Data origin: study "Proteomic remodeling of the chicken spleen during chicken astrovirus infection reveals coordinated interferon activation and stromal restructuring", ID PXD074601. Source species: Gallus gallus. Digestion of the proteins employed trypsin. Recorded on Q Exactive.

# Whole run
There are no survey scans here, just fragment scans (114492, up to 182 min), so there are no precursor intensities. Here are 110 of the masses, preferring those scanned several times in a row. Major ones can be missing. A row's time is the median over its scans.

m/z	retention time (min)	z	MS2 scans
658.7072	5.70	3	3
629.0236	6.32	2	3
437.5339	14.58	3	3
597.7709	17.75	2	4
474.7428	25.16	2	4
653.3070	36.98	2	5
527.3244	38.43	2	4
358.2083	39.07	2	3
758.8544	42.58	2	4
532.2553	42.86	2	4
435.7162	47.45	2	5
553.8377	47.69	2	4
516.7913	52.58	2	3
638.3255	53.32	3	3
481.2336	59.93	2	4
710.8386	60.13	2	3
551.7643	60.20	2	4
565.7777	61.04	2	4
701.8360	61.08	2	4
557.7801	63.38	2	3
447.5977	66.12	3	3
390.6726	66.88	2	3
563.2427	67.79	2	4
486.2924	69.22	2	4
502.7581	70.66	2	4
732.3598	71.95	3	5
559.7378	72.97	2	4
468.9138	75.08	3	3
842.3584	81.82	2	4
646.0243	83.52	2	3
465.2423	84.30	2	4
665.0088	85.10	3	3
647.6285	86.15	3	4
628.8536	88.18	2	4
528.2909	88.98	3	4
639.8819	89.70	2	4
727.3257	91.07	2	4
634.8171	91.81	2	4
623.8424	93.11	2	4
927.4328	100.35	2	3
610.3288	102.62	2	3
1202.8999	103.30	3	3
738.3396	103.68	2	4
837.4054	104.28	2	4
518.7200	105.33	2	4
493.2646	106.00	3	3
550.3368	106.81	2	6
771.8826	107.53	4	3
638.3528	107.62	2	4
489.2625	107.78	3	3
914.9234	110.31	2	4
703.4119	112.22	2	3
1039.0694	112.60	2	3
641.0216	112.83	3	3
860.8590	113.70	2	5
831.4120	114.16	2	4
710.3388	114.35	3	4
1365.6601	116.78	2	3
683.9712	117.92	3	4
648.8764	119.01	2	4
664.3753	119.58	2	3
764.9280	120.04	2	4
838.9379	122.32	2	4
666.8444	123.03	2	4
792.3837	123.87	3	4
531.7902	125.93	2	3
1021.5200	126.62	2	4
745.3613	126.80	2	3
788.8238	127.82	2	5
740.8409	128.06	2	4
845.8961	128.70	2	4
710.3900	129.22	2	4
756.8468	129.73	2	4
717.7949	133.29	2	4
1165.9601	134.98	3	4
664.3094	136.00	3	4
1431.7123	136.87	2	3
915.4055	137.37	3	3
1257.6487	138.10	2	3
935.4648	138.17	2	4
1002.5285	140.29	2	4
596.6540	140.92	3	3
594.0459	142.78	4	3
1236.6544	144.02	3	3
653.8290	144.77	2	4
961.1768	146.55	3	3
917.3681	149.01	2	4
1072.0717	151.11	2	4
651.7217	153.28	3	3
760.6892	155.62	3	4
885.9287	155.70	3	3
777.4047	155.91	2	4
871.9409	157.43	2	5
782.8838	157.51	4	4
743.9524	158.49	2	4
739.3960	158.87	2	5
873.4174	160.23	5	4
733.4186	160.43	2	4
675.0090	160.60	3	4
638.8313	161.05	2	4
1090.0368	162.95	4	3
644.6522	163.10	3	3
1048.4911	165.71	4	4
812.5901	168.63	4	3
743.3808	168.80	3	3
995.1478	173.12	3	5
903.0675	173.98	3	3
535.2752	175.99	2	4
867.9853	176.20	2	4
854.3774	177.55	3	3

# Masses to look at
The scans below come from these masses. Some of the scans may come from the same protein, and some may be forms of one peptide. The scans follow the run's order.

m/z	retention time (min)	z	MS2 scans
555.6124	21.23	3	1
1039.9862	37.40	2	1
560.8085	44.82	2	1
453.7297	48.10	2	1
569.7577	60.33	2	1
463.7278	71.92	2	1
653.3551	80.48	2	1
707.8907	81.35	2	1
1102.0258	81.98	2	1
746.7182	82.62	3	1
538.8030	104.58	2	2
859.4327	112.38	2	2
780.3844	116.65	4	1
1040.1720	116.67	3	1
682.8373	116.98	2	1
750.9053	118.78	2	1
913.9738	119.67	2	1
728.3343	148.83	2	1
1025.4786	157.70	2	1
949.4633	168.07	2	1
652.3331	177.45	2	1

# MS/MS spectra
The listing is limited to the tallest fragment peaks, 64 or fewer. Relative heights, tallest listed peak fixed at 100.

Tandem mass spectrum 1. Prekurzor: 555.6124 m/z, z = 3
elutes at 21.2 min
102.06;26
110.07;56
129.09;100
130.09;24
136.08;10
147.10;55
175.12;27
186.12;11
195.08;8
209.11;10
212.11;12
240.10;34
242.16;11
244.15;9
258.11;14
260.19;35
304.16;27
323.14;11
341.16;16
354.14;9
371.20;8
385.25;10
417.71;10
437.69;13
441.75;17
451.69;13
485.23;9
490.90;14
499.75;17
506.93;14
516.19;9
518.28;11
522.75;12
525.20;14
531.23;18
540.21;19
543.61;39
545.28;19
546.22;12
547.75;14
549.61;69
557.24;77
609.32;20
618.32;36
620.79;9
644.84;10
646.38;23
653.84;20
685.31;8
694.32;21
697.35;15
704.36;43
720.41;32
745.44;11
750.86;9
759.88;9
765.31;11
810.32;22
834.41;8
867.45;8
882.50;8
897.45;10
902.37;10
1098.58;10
Peptide candidates: {"EQTAHTDHVKEELK": 0.99}
From: Acetyl-coenzyme A synthetase (ACSS1A, F1NLR1)
Assignments: [(549.61, "p-H2O+++"), (110.07, "immonium H"), (704.36, "y12++"), (618.32, "y10++"), (240.10, "b2-H2O+"), (102.06, "a1+"), (130.09, "y1-NH3+"), (646.38, "y5+"), (609.32, "y10-H2O++"), (653.84, "y11++"), (441.75, "y7++"), (451.69, "b8-H2O++"), (186.12, "y3-H2O++"), (745.44, "y6+"), (765.31, "b7-H2O+"), (644.84, "y11-H2O++"), (902.37, "b8-H2O+"), (1098.58, "y9+"), (759.88, "y13-NH3++"), (750.86, "b13-H2O++"), (882.50, "y7+")]

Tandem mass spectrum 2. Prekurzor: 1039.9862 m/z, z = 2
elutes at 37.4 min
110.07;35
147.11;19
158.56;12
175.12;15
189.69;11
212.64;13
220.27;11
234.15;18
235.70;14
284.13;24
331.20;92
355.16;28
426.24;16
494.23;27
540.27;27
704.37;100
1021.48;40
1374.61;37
Peptide candidates: {"APDAVHNTGSADTHPLMESK via the M+1 peak": 0.90}
From: U2 snRNP-associated SURP motif-containing protein (U2SURP, A0A8V0YTU7)
Assignments: [(704.37, "y6+"), (1021.48, "b11+"), (1374.61, "b14+"), (110.07, "immonium H"), (355.16, "b4+"), (494.23, "y4+"), (284.13, "b3+"), (147.11, "y1+"), (234.15, "y2+")]

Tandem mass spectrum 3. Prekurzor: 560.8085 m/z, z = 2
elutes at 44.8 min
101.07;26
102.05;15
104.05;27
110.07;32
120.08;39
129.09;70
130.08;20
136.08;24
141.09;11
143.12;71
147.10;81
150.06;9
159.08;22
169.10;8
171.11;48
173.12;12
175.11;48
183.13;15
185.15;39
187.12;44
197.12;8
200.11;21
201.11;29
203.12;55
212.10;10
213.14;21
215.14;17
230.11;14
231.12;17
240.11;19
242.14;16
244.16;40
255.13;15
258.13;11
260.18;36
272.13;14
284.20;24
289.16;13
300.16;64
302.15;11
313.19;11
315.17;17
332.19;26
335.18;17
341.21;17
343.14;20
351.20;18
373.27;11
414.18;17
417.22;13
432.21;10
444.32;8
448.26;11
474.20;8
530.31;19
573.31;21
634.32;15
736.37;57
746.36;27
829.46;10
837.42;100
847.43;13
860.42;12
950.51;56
Peptide candidates: {"AVITYNQGVR": 0.99}
From: Acetyl-coenzyme A synthetase (ACSS1A, F1NLR1)
Assignments: [(837.42, "y7+"), (736.37, "y6+"), (950.51, "y8+"), (171.11, "b2+"), (101.07, "immonium Q"), (136.08, "immonium Y"), (284.20, "b3+"), (573.31, "y5+"), (847.43, "b8+")]

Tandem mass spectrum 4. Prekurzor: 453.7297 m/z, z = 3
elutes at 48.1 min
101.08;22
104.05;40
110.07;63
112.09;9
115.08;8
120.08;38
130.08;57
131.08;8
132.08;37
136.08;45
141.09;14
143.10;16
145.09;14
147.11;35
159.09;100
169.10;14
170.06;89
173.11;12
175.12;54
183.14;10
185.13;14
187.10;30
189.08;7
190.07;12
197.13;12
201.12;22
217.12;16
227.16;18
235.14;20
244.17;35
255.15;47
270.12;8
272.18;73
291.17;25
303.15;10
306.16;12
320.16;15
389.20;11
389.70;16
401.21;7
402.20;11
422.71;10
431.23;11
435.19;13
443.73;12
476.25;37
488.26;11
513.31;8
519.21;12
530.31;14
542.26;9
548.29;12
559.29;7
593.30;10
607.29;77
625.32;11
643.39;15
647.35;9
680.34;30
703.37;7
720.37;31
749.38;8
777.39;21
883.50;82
Peptide candidates: no reliable match

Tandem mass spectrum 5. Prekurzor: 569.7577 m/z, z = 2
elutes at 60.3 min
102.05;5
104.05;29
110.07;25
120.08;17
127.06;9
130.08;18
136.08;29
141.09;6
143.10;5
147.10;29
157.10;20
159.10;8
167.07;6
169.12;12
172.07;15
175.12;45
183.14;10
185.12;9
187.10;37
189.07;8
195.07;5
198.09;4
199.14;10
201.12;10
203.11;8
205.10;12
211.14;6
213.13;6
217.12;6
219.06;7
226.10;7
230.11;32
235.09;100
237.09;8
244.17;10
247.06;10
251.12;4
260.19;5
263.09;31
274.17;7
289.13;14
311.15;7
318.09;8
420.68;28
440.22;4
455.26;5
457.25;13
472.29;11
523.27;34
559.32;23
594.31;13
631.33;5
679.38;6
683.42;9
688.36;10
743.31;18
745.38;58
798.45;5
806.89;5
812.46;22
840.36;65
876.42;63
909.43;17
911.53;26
Peptide candidates: {"C(+45.99)IMGESPTVR": 0.99}
From: Pyruvate dehydrogenase phosphatase regulatory subunit, mitochondrial (PDPR, F1NG59)
Assignments: [(235.09, "a2+"), (876.42, "y8+"), (745.38, "y7+"), (175.12, "y1+"), (263.09, "b2+"), (104.05, "immonium M"), (559.32, "y5+"), (472.29, "y4+"), (688.36, "y6+"), (455.26, "y4-NH3+")]

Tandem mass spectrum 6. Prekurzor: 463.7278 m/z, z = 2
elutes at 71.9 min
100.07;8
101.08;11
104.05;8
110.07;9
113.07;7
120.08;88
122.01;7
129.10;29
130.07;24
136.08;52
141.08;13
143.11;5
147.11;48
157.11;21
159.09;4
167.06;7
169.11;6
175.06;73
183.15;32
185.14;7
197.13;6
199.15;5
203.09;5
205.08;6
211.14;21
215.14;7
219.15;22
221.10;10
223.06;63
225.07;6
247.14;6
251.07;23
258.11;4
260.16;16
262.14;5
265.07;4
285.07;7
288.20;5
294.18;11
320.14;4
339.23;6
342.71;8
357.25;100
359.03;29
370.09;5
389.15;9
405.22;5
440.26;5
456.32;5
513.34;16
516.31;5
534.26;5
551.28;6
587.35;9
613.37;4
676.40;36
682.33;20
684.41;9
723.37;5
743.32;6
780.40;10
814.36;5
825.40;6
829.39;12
Peptide candidates: {"TC(+45.99)YGVPIK": 0.99}
From: Erythroblast NAD(P)(+)--arginine ADP-ribosyltransferase (MADPRT, Q92080) (or a close relative)
Assignments: [(357.25, "y3+"), (223.06, "a2+"), (136.08, "immonium Y"), (147.11, "y1+"), (676.40, "y6+"), (513.34, "y5+"), (825.40, "y7+"), (456.32, "y4+"), (370.09, "C(+45.99)YG internal")]

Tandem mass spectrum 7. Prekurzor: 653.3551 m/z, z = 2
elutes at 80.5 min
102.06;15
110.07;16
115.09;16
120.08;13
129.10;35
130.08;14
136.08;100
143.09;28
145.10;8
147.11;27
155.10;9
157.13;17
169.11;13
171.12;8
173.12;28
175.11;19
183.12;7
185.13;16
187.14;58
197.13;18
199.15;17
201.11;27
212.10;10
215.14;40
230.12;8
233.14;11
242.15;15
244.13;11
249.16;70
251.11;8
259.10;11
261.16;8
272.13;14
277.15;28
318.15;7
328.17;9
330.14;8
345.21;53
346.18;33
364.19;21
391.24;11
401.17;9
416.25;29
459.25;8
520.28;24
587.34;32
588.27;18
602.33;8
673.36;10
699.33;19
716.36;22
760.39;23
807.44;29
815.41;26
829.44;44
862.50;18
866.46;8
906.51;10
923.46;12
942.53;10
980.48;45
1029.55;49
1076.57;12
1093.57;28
Peptide candidates: {"LYSILQGDAPTK": 0.99}
From: U2 snRNP-associated SURP motif-containing protein (U2SURP, A0A8V0YTU7)
Assignments: [(136.08, "immonium Y"), (249.16, "a2+"), (345.21, "y3+"), (1029.55, "y10+"), (829.44, "y8+"), (346.18, "b3-H2O+"), (416.25, "y4+"), (277.15, "b2+"), (147.11, "y1+"), (716.36, "y7+"), (364.19, "b3+"), (699.33, "y7-NH3+"), (942.53, "y9+"), (459.25, "b4-H2O+")]

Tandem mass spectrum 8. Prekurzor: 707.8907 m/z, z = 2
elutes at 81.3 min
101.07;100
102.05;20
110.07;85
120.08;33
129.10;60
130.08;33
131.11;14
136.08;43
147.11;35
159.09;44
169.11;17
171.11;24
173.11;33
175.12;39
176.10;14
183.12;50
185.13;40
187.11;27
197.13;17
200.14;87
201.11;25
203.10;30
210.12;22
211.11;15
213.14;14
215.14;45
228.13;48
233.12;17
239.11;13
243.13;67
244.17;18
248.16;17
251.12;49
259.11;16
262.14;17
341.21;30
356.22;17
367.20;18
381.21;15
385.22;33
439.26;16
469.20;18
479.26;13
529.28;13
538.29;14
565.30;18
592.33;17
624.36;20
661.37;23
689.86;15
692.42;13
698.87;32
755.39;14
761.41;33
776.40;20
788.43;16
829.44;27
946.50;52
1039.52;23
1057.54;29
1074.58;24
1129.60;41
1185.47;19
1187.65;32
Peptide candidates: {"QVLQGLDYLHTK": 0.99}
From: non-specific serine/threonine protein kinase (SRPK1, A0A8V1A1P3)
Assignments: [(101.07, "a1+"), (200.14, "a2+"), (110.07, "immonium H"), (946.50, "y8+"), (228.13, "b2+"), (136.08, "immonium Y"), (147.11, "y1+"), (385.22, "y3+"), (698.87, "p-H2O++"), (1187.65, "y10+"), (341.21, "b3+"), (1057.54, "y9-NH3+"), (1074.58, "y9+"), (661.37, "y5+"), (210.12, "b2-H2O+"), (776.40, "y6+"), (248.16, "y2+"), (529.28, "y9-NH3++")]

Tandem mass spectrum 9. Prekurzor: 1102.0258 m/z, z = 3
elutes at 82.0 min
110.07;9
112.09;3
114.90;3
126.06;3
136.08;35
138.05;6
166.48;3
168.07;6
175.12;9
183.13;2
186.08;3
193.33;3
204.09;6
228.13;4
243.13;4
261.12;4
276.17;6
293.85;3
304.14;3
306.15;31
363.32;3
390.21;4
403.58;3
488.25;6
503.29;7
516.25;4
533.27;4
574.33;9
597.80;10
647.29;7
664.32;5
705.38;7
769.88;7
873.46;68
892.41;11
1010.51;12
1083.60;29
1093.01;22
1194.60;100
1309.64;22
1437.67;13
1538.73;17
Peptide candidates: no peptide assigned

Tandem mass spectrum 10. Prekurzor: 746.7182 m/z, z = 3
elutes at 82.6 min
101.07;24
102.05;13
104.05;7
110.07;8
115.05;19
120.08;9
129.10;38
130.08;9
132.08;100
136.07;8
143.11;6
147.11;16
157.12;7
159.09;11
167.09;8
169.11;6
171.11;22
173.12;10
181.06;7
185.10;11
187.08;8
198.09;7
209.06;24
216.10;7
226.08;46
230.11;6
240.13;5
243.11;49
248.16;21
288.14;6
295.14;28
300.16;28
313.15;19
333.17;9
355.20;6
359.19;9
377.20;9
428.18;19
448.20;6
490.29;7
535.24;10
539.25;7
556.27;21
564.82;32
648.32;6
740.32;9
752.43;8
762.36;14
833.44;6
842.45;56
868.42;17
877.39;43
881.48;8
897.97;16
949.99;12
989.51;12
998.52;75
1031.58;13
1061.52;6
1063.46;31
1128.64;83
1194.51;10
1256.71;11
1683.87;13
Peptide candidates: {"NQPSQPSNEKPPSLLMIETK": 0.99}
From: U2 snRNP-associated SURP motif-containing protein (U2SURP, A0A8V0YTU7)
Assignments: [(1128.64, "y10+"), (998.52, "y18++"), (842.45, "y15++"), (243.11, "b2+"), (226.08, "b2-NH3+"), (564.82, "y10++"), (295.14, "QPS-H2O internal"), (101.07, "immonium Q"), (556.27, "PSNEK internal"), (248.16, "y2+"), (428.18, "PSNE internal"), (313.15, "QPS internal"), (147.11, "y1+"), (897.97, "y16-NH3++"), (1031.58, "y9+"), (949.99, "y17++"), (377.20, "y3+"), (359.19, "y3-H2O+"), (104.05, "immonium M"), (490.29, "y4+"), (355.20, "EKP internal")]

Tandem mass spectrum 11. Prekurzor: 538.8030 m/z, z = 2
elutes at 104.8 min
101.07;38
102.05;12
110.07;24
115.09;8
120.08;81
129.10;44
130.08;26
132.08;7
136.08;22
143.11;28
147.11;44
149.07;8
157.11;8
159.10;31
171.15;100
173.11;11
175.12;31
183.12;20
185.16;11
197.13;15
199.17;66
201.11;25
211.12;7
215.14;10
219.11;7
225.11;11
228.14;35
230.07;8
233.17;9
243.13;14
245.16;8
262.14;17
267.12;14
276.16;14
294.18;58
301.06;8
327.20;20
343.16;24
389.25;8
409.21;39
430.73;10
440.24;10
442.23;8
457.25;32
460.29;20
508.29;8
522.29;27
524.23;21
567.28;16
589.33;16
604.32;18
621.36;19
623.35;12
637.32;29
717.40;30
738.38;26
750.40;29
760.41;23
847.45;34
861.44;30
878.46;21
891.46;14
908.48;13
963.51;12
Peptide candidates: {"VVQLLDDFK": 0.95}
From: non-specific serine/threonine protein kinase (SRPK1, A0A8V1A1P3)
Assignments: [(171.15, "a2+"), (120.08, "immonium F"), (294.18, "y2+"), (147.11, "y1+"), (409.21, "y3+"), (861.44, "y7-NH3+"), (750.40, "y6+"), (637.32, "y5+"), (878.46, "y7+"), (524.23, "y4+"), (327.20, "b3+"), (430.73, "y7-H2O++")]

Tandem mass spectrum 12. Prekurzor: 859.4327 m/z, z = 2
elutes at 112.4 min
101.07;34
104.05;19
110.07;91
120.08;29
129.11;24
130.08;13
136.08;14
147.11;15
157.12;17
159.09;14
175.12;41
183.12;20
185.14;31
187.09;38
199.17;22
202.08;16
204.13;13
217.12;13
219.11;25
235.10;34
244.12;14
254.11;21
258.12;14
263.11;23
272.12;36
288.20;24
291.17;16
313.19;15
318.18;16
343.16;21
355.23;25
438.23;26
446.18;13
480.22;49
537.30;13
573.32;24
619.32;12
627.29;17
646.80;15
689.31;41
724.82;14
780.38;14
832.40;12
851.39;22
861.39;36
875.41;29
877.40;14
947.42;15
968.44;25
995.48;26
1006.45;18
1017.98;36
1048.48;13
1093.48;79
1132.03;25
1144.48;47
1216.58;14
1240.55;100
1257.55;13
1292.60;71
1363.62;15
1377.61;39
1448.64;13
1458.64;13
Peptide candidates: {"LLQAPFTDSGDGPMLR": 0.99}
From: Inositol 1,4,5-trisphosphate receptor (ITPR1, A0A8V0ZJT0)
Assignments: [(1292.60, "y12+"), (175.12, "y1+"), (101.07, "immonium Q"), (120.08, "immonium F"), (355.23, "b3+"), (573.32, "y5+"), (288.20, "y2+"), (104.05, "immonium M"), (646.80, "y12++"), (1363.62, "y13+"), (947.42, "y9+"), (1048.48, "y10+"), (832.40, "y8+")]

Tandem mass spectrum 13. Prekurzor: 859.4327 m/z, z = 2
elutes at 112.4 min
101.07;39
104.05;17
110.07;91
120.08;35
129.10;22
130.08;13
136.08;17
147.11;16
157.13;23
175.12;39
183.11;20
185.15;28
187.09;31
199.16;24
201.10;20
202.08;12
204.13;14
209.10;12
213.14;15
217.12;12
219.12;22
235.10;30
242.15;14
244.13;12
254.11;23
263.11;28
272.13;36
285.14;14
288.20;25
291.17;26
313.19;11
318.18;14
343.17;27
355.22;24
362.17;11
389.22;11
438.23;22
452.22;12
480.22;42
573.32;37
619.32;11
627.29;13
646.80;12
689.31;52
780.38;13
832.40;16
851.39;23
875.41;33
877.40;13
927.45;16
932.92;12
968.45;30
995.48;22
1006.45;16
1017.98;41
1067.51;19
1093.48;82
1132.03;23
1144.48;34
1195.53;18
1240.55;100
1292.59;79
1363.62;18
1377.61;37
Same precursor as scan 12 and at about the same time. Recurring here: that scan's y1+, y2+, y5+, y8+, y12+, y12++ and y13+.
Peptide candidates: {"LLQAPFTDSGDGPMLR": 0.90}
From: Inositol 1,4,5-trisphosphate receptor (ITPR1, A0A8V0ZJT0)
Assignments: [(1292.59, "y12+"), (101.07, "immonium Q"), (175.12, "y1+"), (573.32, "y5+"), (120.08, "immonium F"), (288.20, "y2+"), (1363.62, "y13+"), (1195.53, "y11+"), (104.05, "immonium M"), (832.40, "y8+"), (646.80, "y12++")]

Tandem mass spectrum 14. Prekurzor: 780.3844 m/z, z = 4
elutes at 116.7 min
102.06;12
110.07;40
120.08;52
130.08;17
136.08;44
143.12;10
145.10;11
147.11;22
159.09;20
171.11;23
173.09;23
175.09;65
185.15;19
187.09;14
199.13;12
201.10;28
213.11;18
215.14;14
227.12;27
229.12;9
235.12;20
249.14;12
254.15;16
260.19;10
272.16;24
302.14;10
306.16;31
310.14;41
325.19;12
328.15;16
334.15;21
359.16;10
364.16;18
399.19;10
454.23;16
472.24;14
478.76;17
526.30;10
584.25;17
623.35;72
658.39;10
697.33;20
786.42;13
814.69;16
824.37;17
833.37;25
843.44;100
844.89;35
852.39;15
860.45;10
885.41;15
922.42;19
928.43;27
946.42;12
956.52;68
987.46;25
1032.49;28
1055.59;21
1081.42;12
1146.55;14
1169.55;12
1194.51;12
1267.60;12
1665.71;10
Peptide candidates: {"LGTAEIEDAMADHPDVPETAVIGYPHEIK": 0.90}
From: Acetyl-coenzyme A synthetase (ACSS1A, F1NLR1)
Assignments: [(843.44, "y7+"), (623.35, "y5+"), (956.52, "y8+"), (136.08, "immonium Y"), (310.14, "PET-H2O internal"), (110.07, "immonium H"), (833.37, "b16++"), (173.09, "TA internal"), (171.11, "b2+"), (1055.59, "y9+"), (235.12, "HP internal"), (364.16, "PHE internal"), (824.37, "b16-H2O++"), (478.76, "y8++"), (454.23, "b5-H2O+"), (254.15, "b3-H2O+"), (328.15, "PET internal"), (472.24, "b5+"), (786.42, "y6+"), (102.06, "immonium E"), (1267.60, "y23++"), (325.19, "b4-H2O+"), (946.42, "b18++"), (145.10, "TA-CO internal"), (526.30, "y4+"), (260.19, "y2+"), (399.19, "PETA internal"), (359.16, "GTAE internal"), (143.12, "a2+")]
Likely interfering peptide: FWEVISDEHGIDPTGTYHGDSDLQLER [z=4] - b2+ 334.15, y5+ 658.39, y7+ 860.45, y9+ 1032.49, y10+ 1169.55

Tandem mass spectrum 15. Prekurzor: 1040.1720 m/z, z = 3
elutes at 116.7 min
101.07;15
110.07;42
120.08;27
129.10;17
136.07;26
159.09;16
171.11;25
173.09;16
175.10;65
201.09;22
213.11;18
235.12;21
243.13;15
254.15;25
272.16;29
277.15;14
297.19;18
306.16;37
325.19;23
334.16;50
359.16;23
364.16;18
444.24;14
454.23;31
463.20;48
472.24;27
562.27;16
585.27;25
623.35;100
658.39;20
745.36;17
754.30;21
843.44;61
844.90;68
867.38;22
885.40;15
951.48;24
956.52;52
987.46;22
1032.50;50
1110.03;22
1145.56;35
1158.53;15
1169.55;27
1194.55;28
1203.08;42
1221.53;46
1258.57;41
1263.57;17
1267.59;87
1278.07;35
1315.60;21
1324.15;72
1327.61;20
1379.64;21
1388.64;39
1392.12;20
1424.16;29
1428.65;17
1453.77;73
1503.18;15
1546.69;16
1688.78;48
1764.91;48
The same neutral mass as scan 14, at another charge and at about the same time. Recurring here: scan 14's b2+, b5+, y5+, y7+, y8+ and y23++.
Peptide candidates: {"LGTAEIEDAMADHPDVPETAVIGYPHEIK": 0.99}
From: Acetyl-coenzyme A synthetase (ACSS1A, F1NLR1)
Assignments: [(623.35, "y5+"), (1267.59, "y23++"), (1453.77, "y13+"), (1324.15, "y24++"), (843.44, "y7+"), (956.52, "y8+"), (1764.91, "y16+"), (110.07, "immonium H"), (1203.08, "y22++"), (1258.57, "y23-H2O++"), (1388.64, "y25++"), (1145.56, "y21++"), (454.23, "b5-H2O+"), (1424.16, "y26++"), (272.16, "b3+"), (1194.55, "y22-NH3++"), (472.24, "b5+"), (136.07, "immonium Y"), (254.15, "b3-H2O+"), (171.11, "b2+"), (951.48, "y17++"), (325.19, "b4-H2O+"), (359.16, "GTAE internal"), (1110.03, "y20++"), (1379.64, "y25-H2O++"), (235.12, "HP internal"), (1315.60, "y24-NH3++"), (364.16, "PHE internal"), (129.10, "y1-H2O+"), (173.09, "TA internal"), (243.13, "EI internal"), (444.24, "a5+")]
Likely interfering peptide: FWEVISDEHGIDPTGTYHGDSDLQLER [z=3] - b2+ 334.16, b3+ 463.20, b4+ 562.27, y5+ 658.39, y9+ 1032.50, y10+ 1169.55, b12+ 1428.65, y15+ 1688.78

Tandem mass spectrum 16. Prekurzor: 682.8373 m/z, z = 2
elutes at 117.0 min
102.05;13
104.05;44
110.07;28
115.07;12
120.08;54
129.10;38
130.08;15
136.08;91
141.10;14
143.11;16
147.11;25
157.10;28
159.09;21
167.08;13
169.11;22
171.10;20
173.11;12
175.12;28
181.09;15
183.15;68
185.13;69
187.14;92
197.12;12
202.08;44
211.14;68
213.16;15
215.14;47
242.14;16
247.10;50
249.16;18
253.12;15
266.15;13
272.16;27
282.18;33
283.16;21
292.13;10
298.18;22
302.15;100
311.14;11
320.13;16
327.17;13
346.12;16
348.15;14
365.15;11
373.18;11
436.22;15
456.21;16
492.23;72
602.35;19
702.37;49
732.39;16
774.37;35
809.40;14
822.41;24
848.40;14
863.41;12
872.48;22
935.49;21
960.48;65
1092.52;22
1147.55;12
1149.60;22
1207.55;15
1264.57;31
Peptide candidates: {"SNYQGLPLPC(+45.99)VK": 0.99}
From: non-specific serine/threonine protein kinase (SRPK1, A0A8V1A1P3)
Assignments: [(136.08, "immonium Y"), (492.23, "y4+"), (702.37, "y6+"), (202.08, "b2+"), (147.11, "y1+"), (872.48, "y8+"), (365.15, "b3+")]

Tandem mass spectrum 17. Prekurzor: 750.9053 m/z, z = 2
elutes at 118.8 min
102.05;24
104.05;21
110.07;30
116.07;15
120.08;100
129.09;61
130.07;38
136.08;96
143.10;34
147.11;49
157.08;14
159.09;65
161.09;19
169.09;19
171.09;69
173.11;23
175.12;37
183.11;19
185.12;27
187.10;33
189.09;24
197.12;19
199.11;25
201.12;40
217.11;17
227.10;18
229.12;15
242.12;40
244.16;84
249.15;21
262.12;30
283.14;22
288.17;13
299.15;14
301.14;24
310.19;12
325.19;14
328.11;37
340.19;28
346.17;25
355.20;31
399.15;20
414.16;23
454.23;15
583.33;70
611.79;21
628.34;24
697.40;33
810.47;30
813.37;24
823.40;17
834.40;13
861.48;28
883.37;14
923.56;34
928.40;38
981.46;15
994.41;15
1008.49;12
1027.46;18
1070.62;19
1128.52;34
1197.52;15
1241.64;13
Peptide candidates: {"STAGNFLLNPLEPK": 0.85}
From: non-specific serine/threonine protein kinase (SRPK1, A0A8V1A1P3)
Assignments: [(120.08, "immonium F"), (147.11, "y1+"), (923.56, "y8+"), (697.40, "y6+"), (355.20, "y3-H2O+"), (810.47, "y7+"), (102.05, "immonium E"), (189.09, "b2+"), (414.16, "b5-NH3+"), (1070.62, "y9+"), (161.09, "a2+")]

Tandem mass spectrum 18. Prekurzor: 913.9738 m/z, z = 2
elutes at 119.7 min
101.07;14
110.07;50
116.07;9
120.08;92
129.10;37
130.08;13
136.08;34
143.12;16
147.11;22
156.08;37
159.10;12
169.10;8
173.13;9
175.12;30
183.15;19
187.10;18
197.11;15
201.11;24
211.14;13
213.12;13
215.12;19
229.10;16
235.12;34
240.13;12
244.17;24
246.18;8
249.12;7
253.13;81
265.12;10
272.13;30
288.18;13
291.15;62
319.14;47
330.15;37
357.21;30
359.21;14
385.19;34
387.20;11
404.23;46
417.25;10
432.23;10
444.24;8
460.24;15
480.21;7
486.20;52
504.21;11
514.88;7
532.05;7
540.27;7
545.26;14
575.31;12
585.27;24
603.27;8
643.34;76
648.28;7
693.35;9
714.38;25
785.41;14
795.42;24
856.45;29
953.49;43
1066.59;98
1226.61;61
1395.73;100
Peptide candidates: {"GGGFLPMTPLAAAPEGNVK": 0.99}
From: Inositol 1,4,5-trisphosphate receptor (ITPR1, A0A8V0ZJT0)
Assignments: [(1395.73, "y14+"), (1066.59, "y11+"), (120.08, "immonium F"), (643.34, "y6+"), (291.15, "a4+"), (319.14, "b4+"), (404.23, "a5+"), (953.49, "b10-H2O+"), (129.10, "y1-H2O+"), (856.45, "y9+"), (714.38, "y7+"), (147.11, "y1+"), (785.41, "y8+"), (575.31, "y12-H2O++"), (240.13, "AAP internal"), (417.25, "y4+"), (432.23, "b5+"), (246.18, "y2+")]

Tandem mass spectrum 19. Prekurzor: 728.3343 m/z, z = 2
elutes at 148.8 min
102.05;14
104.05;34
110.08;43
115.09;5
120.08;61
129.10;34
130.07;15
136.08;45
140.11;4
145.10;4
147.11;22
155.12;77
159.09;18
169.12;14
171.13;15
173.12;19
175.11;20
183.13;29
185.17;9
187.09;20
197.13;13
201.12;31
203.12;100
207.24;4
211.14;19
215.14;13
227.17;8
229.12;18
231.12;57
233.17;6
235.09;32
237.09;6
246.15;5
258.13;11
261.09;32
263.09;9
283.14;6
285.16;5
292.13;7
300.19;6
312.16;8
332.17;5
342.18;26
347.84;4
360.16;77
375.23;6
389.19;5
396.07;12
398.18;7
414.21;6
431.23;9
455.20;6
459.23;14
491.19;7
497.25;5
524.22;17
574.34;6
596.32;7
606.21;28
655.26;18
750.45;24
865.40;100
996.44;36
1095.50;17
Peptide candidates: {"VMEVMPLMC(+45.99)DLK via the M+1 peak": 0.99}
From: Pyruvate dehydrogenase phosphatase regulatory subunit, mitochondrial (PDPR, F1NG59)
Assignments: [(203.12, "a2+"), (865.40, "y7+"), (360.16, "b3+"), (231.12, "b2+"), (996.44, "y8+"), (104.05, "immonium M"), (606.21, "PLMC(+45.99)D internal"), (147.11, "y1+"), (655.26, "y5+"), (1095.50, "y9+"), (524.22, "y4+"), (459.23, "b4+"), (102.05, "immonium E"), (396.07, "MC(+45.99)D internal"), (431.23, "a4+"), (375.23, "y3+"), (332.17, "a3+")]

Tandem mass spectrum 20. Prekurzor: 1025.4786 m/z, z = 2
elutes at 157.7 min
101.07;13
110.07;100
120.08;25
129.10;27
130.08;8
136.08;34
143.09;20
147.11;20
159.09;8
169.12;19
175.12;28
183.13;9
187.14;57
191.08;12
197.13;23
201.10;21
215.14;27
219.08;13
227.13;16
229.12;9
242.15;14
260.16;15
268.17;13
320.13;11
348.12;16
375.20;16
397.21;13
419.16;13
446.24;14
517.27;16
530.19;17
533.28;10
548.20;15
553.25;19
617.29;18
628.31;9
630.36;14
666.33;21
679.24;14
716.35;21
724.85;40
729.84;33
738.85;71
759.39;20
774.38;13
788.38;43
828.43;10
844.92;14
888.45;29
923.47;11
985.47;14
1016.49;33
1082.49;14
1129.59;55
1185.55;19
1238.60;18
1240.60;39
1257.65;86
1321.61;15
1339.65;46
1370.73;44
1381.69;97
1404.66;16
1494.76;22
Peptide candidates: not identified

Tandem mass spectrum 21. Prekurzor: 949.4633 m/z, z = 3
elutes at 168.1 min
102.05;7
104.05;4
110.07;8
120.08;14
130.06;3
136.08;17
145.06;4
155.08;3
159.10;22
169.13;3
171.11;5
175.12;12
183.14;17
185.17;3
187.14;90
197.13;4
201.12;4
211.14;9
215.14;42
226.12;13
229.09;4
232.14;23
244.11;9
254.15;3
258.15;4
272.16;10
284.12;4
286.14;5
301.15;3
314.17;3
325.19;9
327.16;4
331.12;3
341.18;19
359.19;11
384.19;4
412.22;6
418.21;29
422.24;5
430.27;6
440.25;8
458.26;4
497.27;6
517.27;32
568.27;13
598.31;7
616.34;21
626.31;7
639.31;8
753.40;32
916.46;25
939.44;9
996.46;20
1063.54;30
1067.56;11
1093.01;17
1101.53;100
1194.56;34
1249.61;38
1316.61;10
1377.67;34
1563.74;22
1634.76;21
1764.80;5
Peptide candidates: {"TLGSVGEPINNEAWQWFYHVVGEGR via the M+1 peak": 0.99}
From: Acetyl-coenzyme A synthetase (ACSS1A, F1NLR1)
Assignments: [(1101.53, "y18++"), (215.14, "b2+"), (1249.61, "y10+"), (1194.56, "y20++"), (1377.67, "y11+"), (753.40, "y7+"), (517.27, "y5+"), (1063.54, "y9+"), (418.21, "y4+"), (916.46, "y8+"), (232.14, "y2+"), (1563.74, "y12+"), (616.34, "y6+"), (996.46, "y16++"), (341.18, "b4-H2O+"), (136.08, "immonium Y"), (1093.01, "y18-NH3++"), (120.08, "immonium F"), (568.27, "PINNE internal"), (175.12, "y1+"), (359.19, "b4+"), (272.16, "b3+"), (211.14, "PI internal"), (325.19, "PIN internal"), (939.44, "y15++"), (110.07, "immonium H"), (440.25, "b5-H2O+"), (639.31, "PINNEA internal"), (626.31, "b7-H2O+"), (102.05, "immonium E"), (497.27, "b6-H2O+"), (430.27, "a5+"), (286.14, "VGE internal"), (171.11, "LG internal"), (258.15, "LGS internal"), (284.12, "GEP internal"), (145.06, "GS internal"), (458.26, "b5+"), (229.09, "NN internal"), (197.13, "b2-H2O+"), (301.15, "GSVG internal"), (254.15, "b3-H2O+")]

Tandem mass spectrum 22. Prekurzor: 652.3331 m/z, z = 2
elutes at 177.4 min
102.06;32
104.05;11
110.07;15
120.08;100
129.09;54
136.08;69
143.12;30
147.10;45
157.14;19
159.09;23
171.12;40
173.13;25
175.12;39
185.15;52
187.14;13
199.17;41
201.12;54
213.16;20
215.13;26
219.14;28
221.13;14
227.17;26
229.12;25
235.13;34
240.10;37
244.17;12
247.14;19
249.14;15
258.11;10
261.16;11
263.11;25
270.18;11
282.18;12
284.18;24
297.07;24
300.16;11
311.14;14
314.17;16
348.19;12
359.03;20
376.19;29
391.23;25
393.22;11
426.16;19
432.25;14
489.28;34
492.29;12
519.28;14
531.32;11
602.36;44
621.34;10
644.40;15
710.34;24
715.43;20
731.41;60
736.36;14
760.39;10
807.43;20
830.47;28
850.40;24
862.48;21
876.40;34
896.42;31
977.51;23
Peptide candidates: {"VEEQSKNINSR": 0.40}
From: RAS and EF-hand domain containing (RASEF, A0A1D5P533), if the peptide is right
Assignments: [(731.41, "y6+"), (175.12, "y1+"), (489.28, "y4+"), (102.06, "immonium E"), (376.19, "y3+"), (229.12, "b2+")]

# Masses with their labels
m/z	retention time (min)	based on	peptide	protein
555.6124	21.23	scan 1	EQTAHTDHVKEELK	ACSS1A
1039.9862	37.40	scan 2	APDAVHNTGSADTHPLMESK via the M+1 peak	U2SURP
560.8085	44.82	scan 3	AVITYNQGVR	ACSS1A
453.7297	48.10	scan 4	unlabelled	-
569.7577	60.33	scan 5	C(+45.99)IMGESPTVR	PDPR
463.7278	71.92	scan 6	TC(+45.99)YGVPIK	MADPRT (or a close relative)
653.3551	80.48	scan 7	LYSILQGDAPTK	U2SURP
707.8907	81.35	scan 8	QVLQGLDYLHTK	SRPK1
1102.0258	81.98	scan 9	unlabelled	-
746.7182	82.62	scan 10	NQPSQPSNEKPPSLLMIETK	U2SURP
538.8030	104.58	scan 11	VVQLLDDFK	SRPK1
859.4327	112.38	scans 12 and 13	LLQAPFTDSGDGPMLR	ITPR1
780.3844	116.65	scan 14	LGTAEIEDAMADHPDVPETAVIGYPHEIK	ACSS1A
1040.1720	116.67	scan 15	LGTAEIEDAMADHPDVPETAVIGYPHEIK	ACSS1A
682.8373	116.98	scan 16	SNYQGLPLPC(+45.99)VK	SRPK1
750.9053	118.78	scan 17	STAGNFLLNPLEPK	SRPK1
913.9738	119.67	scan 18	GGGFLPMTPLAAAPEGNVK	ITPR1
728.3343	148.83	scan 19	VMEVMPLMC(+45.99)DLK via the M+1 peak	PDPR
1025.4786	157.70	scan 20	unlabelled	-
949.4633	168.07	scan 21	TLGSVGEPINNEAWQWFYHVVGEGR via the M+1 peak	ACSS1A
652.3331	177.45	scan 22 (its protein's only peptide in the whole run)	VEEQSKNINSR (only a guess)	RASEF, if the peptide is right (rests on one peptide)

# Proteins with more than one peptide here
- Scans 1, 3, 14, 15 and 21: 4 peptides of Acetyl-coenzyme A synthetase (ACSS1A, F1NLR1). These scans cover residues 192-201, 389-413, 537-565 and 577-590 of its 665 residues.
- Scans 2, 7 and 10: 3 peptides of U2 snRNP-associated SURP motif-containing protein (U2SURP, A0A8V0YTU7). These scans cover residues 18-37, 126-145 and 448-459 of its 998 residues.
- Scans 5 and 19: 2 peptides of Pyruvate dehydrogenase phosphatase regulatory subunit, mitochondrial (PDPR, F1NG59). These scans cover residues 428-437 and 495-506 of its 940 residues.
- Scans 8, 11, 16 and 17: 4 peptides of non-specific serine/threonine protein kinase (SRPK1, A0A8V1A1P3). These scans cover residues 189-197, 224-235, 240-251 and 520-533 of its 702 residues.
- Scans 12, 13 and 18: 2 peptides of Inositol 1,4,5-trisphosphate receptor (ITPR1, A0A8V0ZJT0). These scans cover residues 550-565 and 966-984 of its 2779 residues.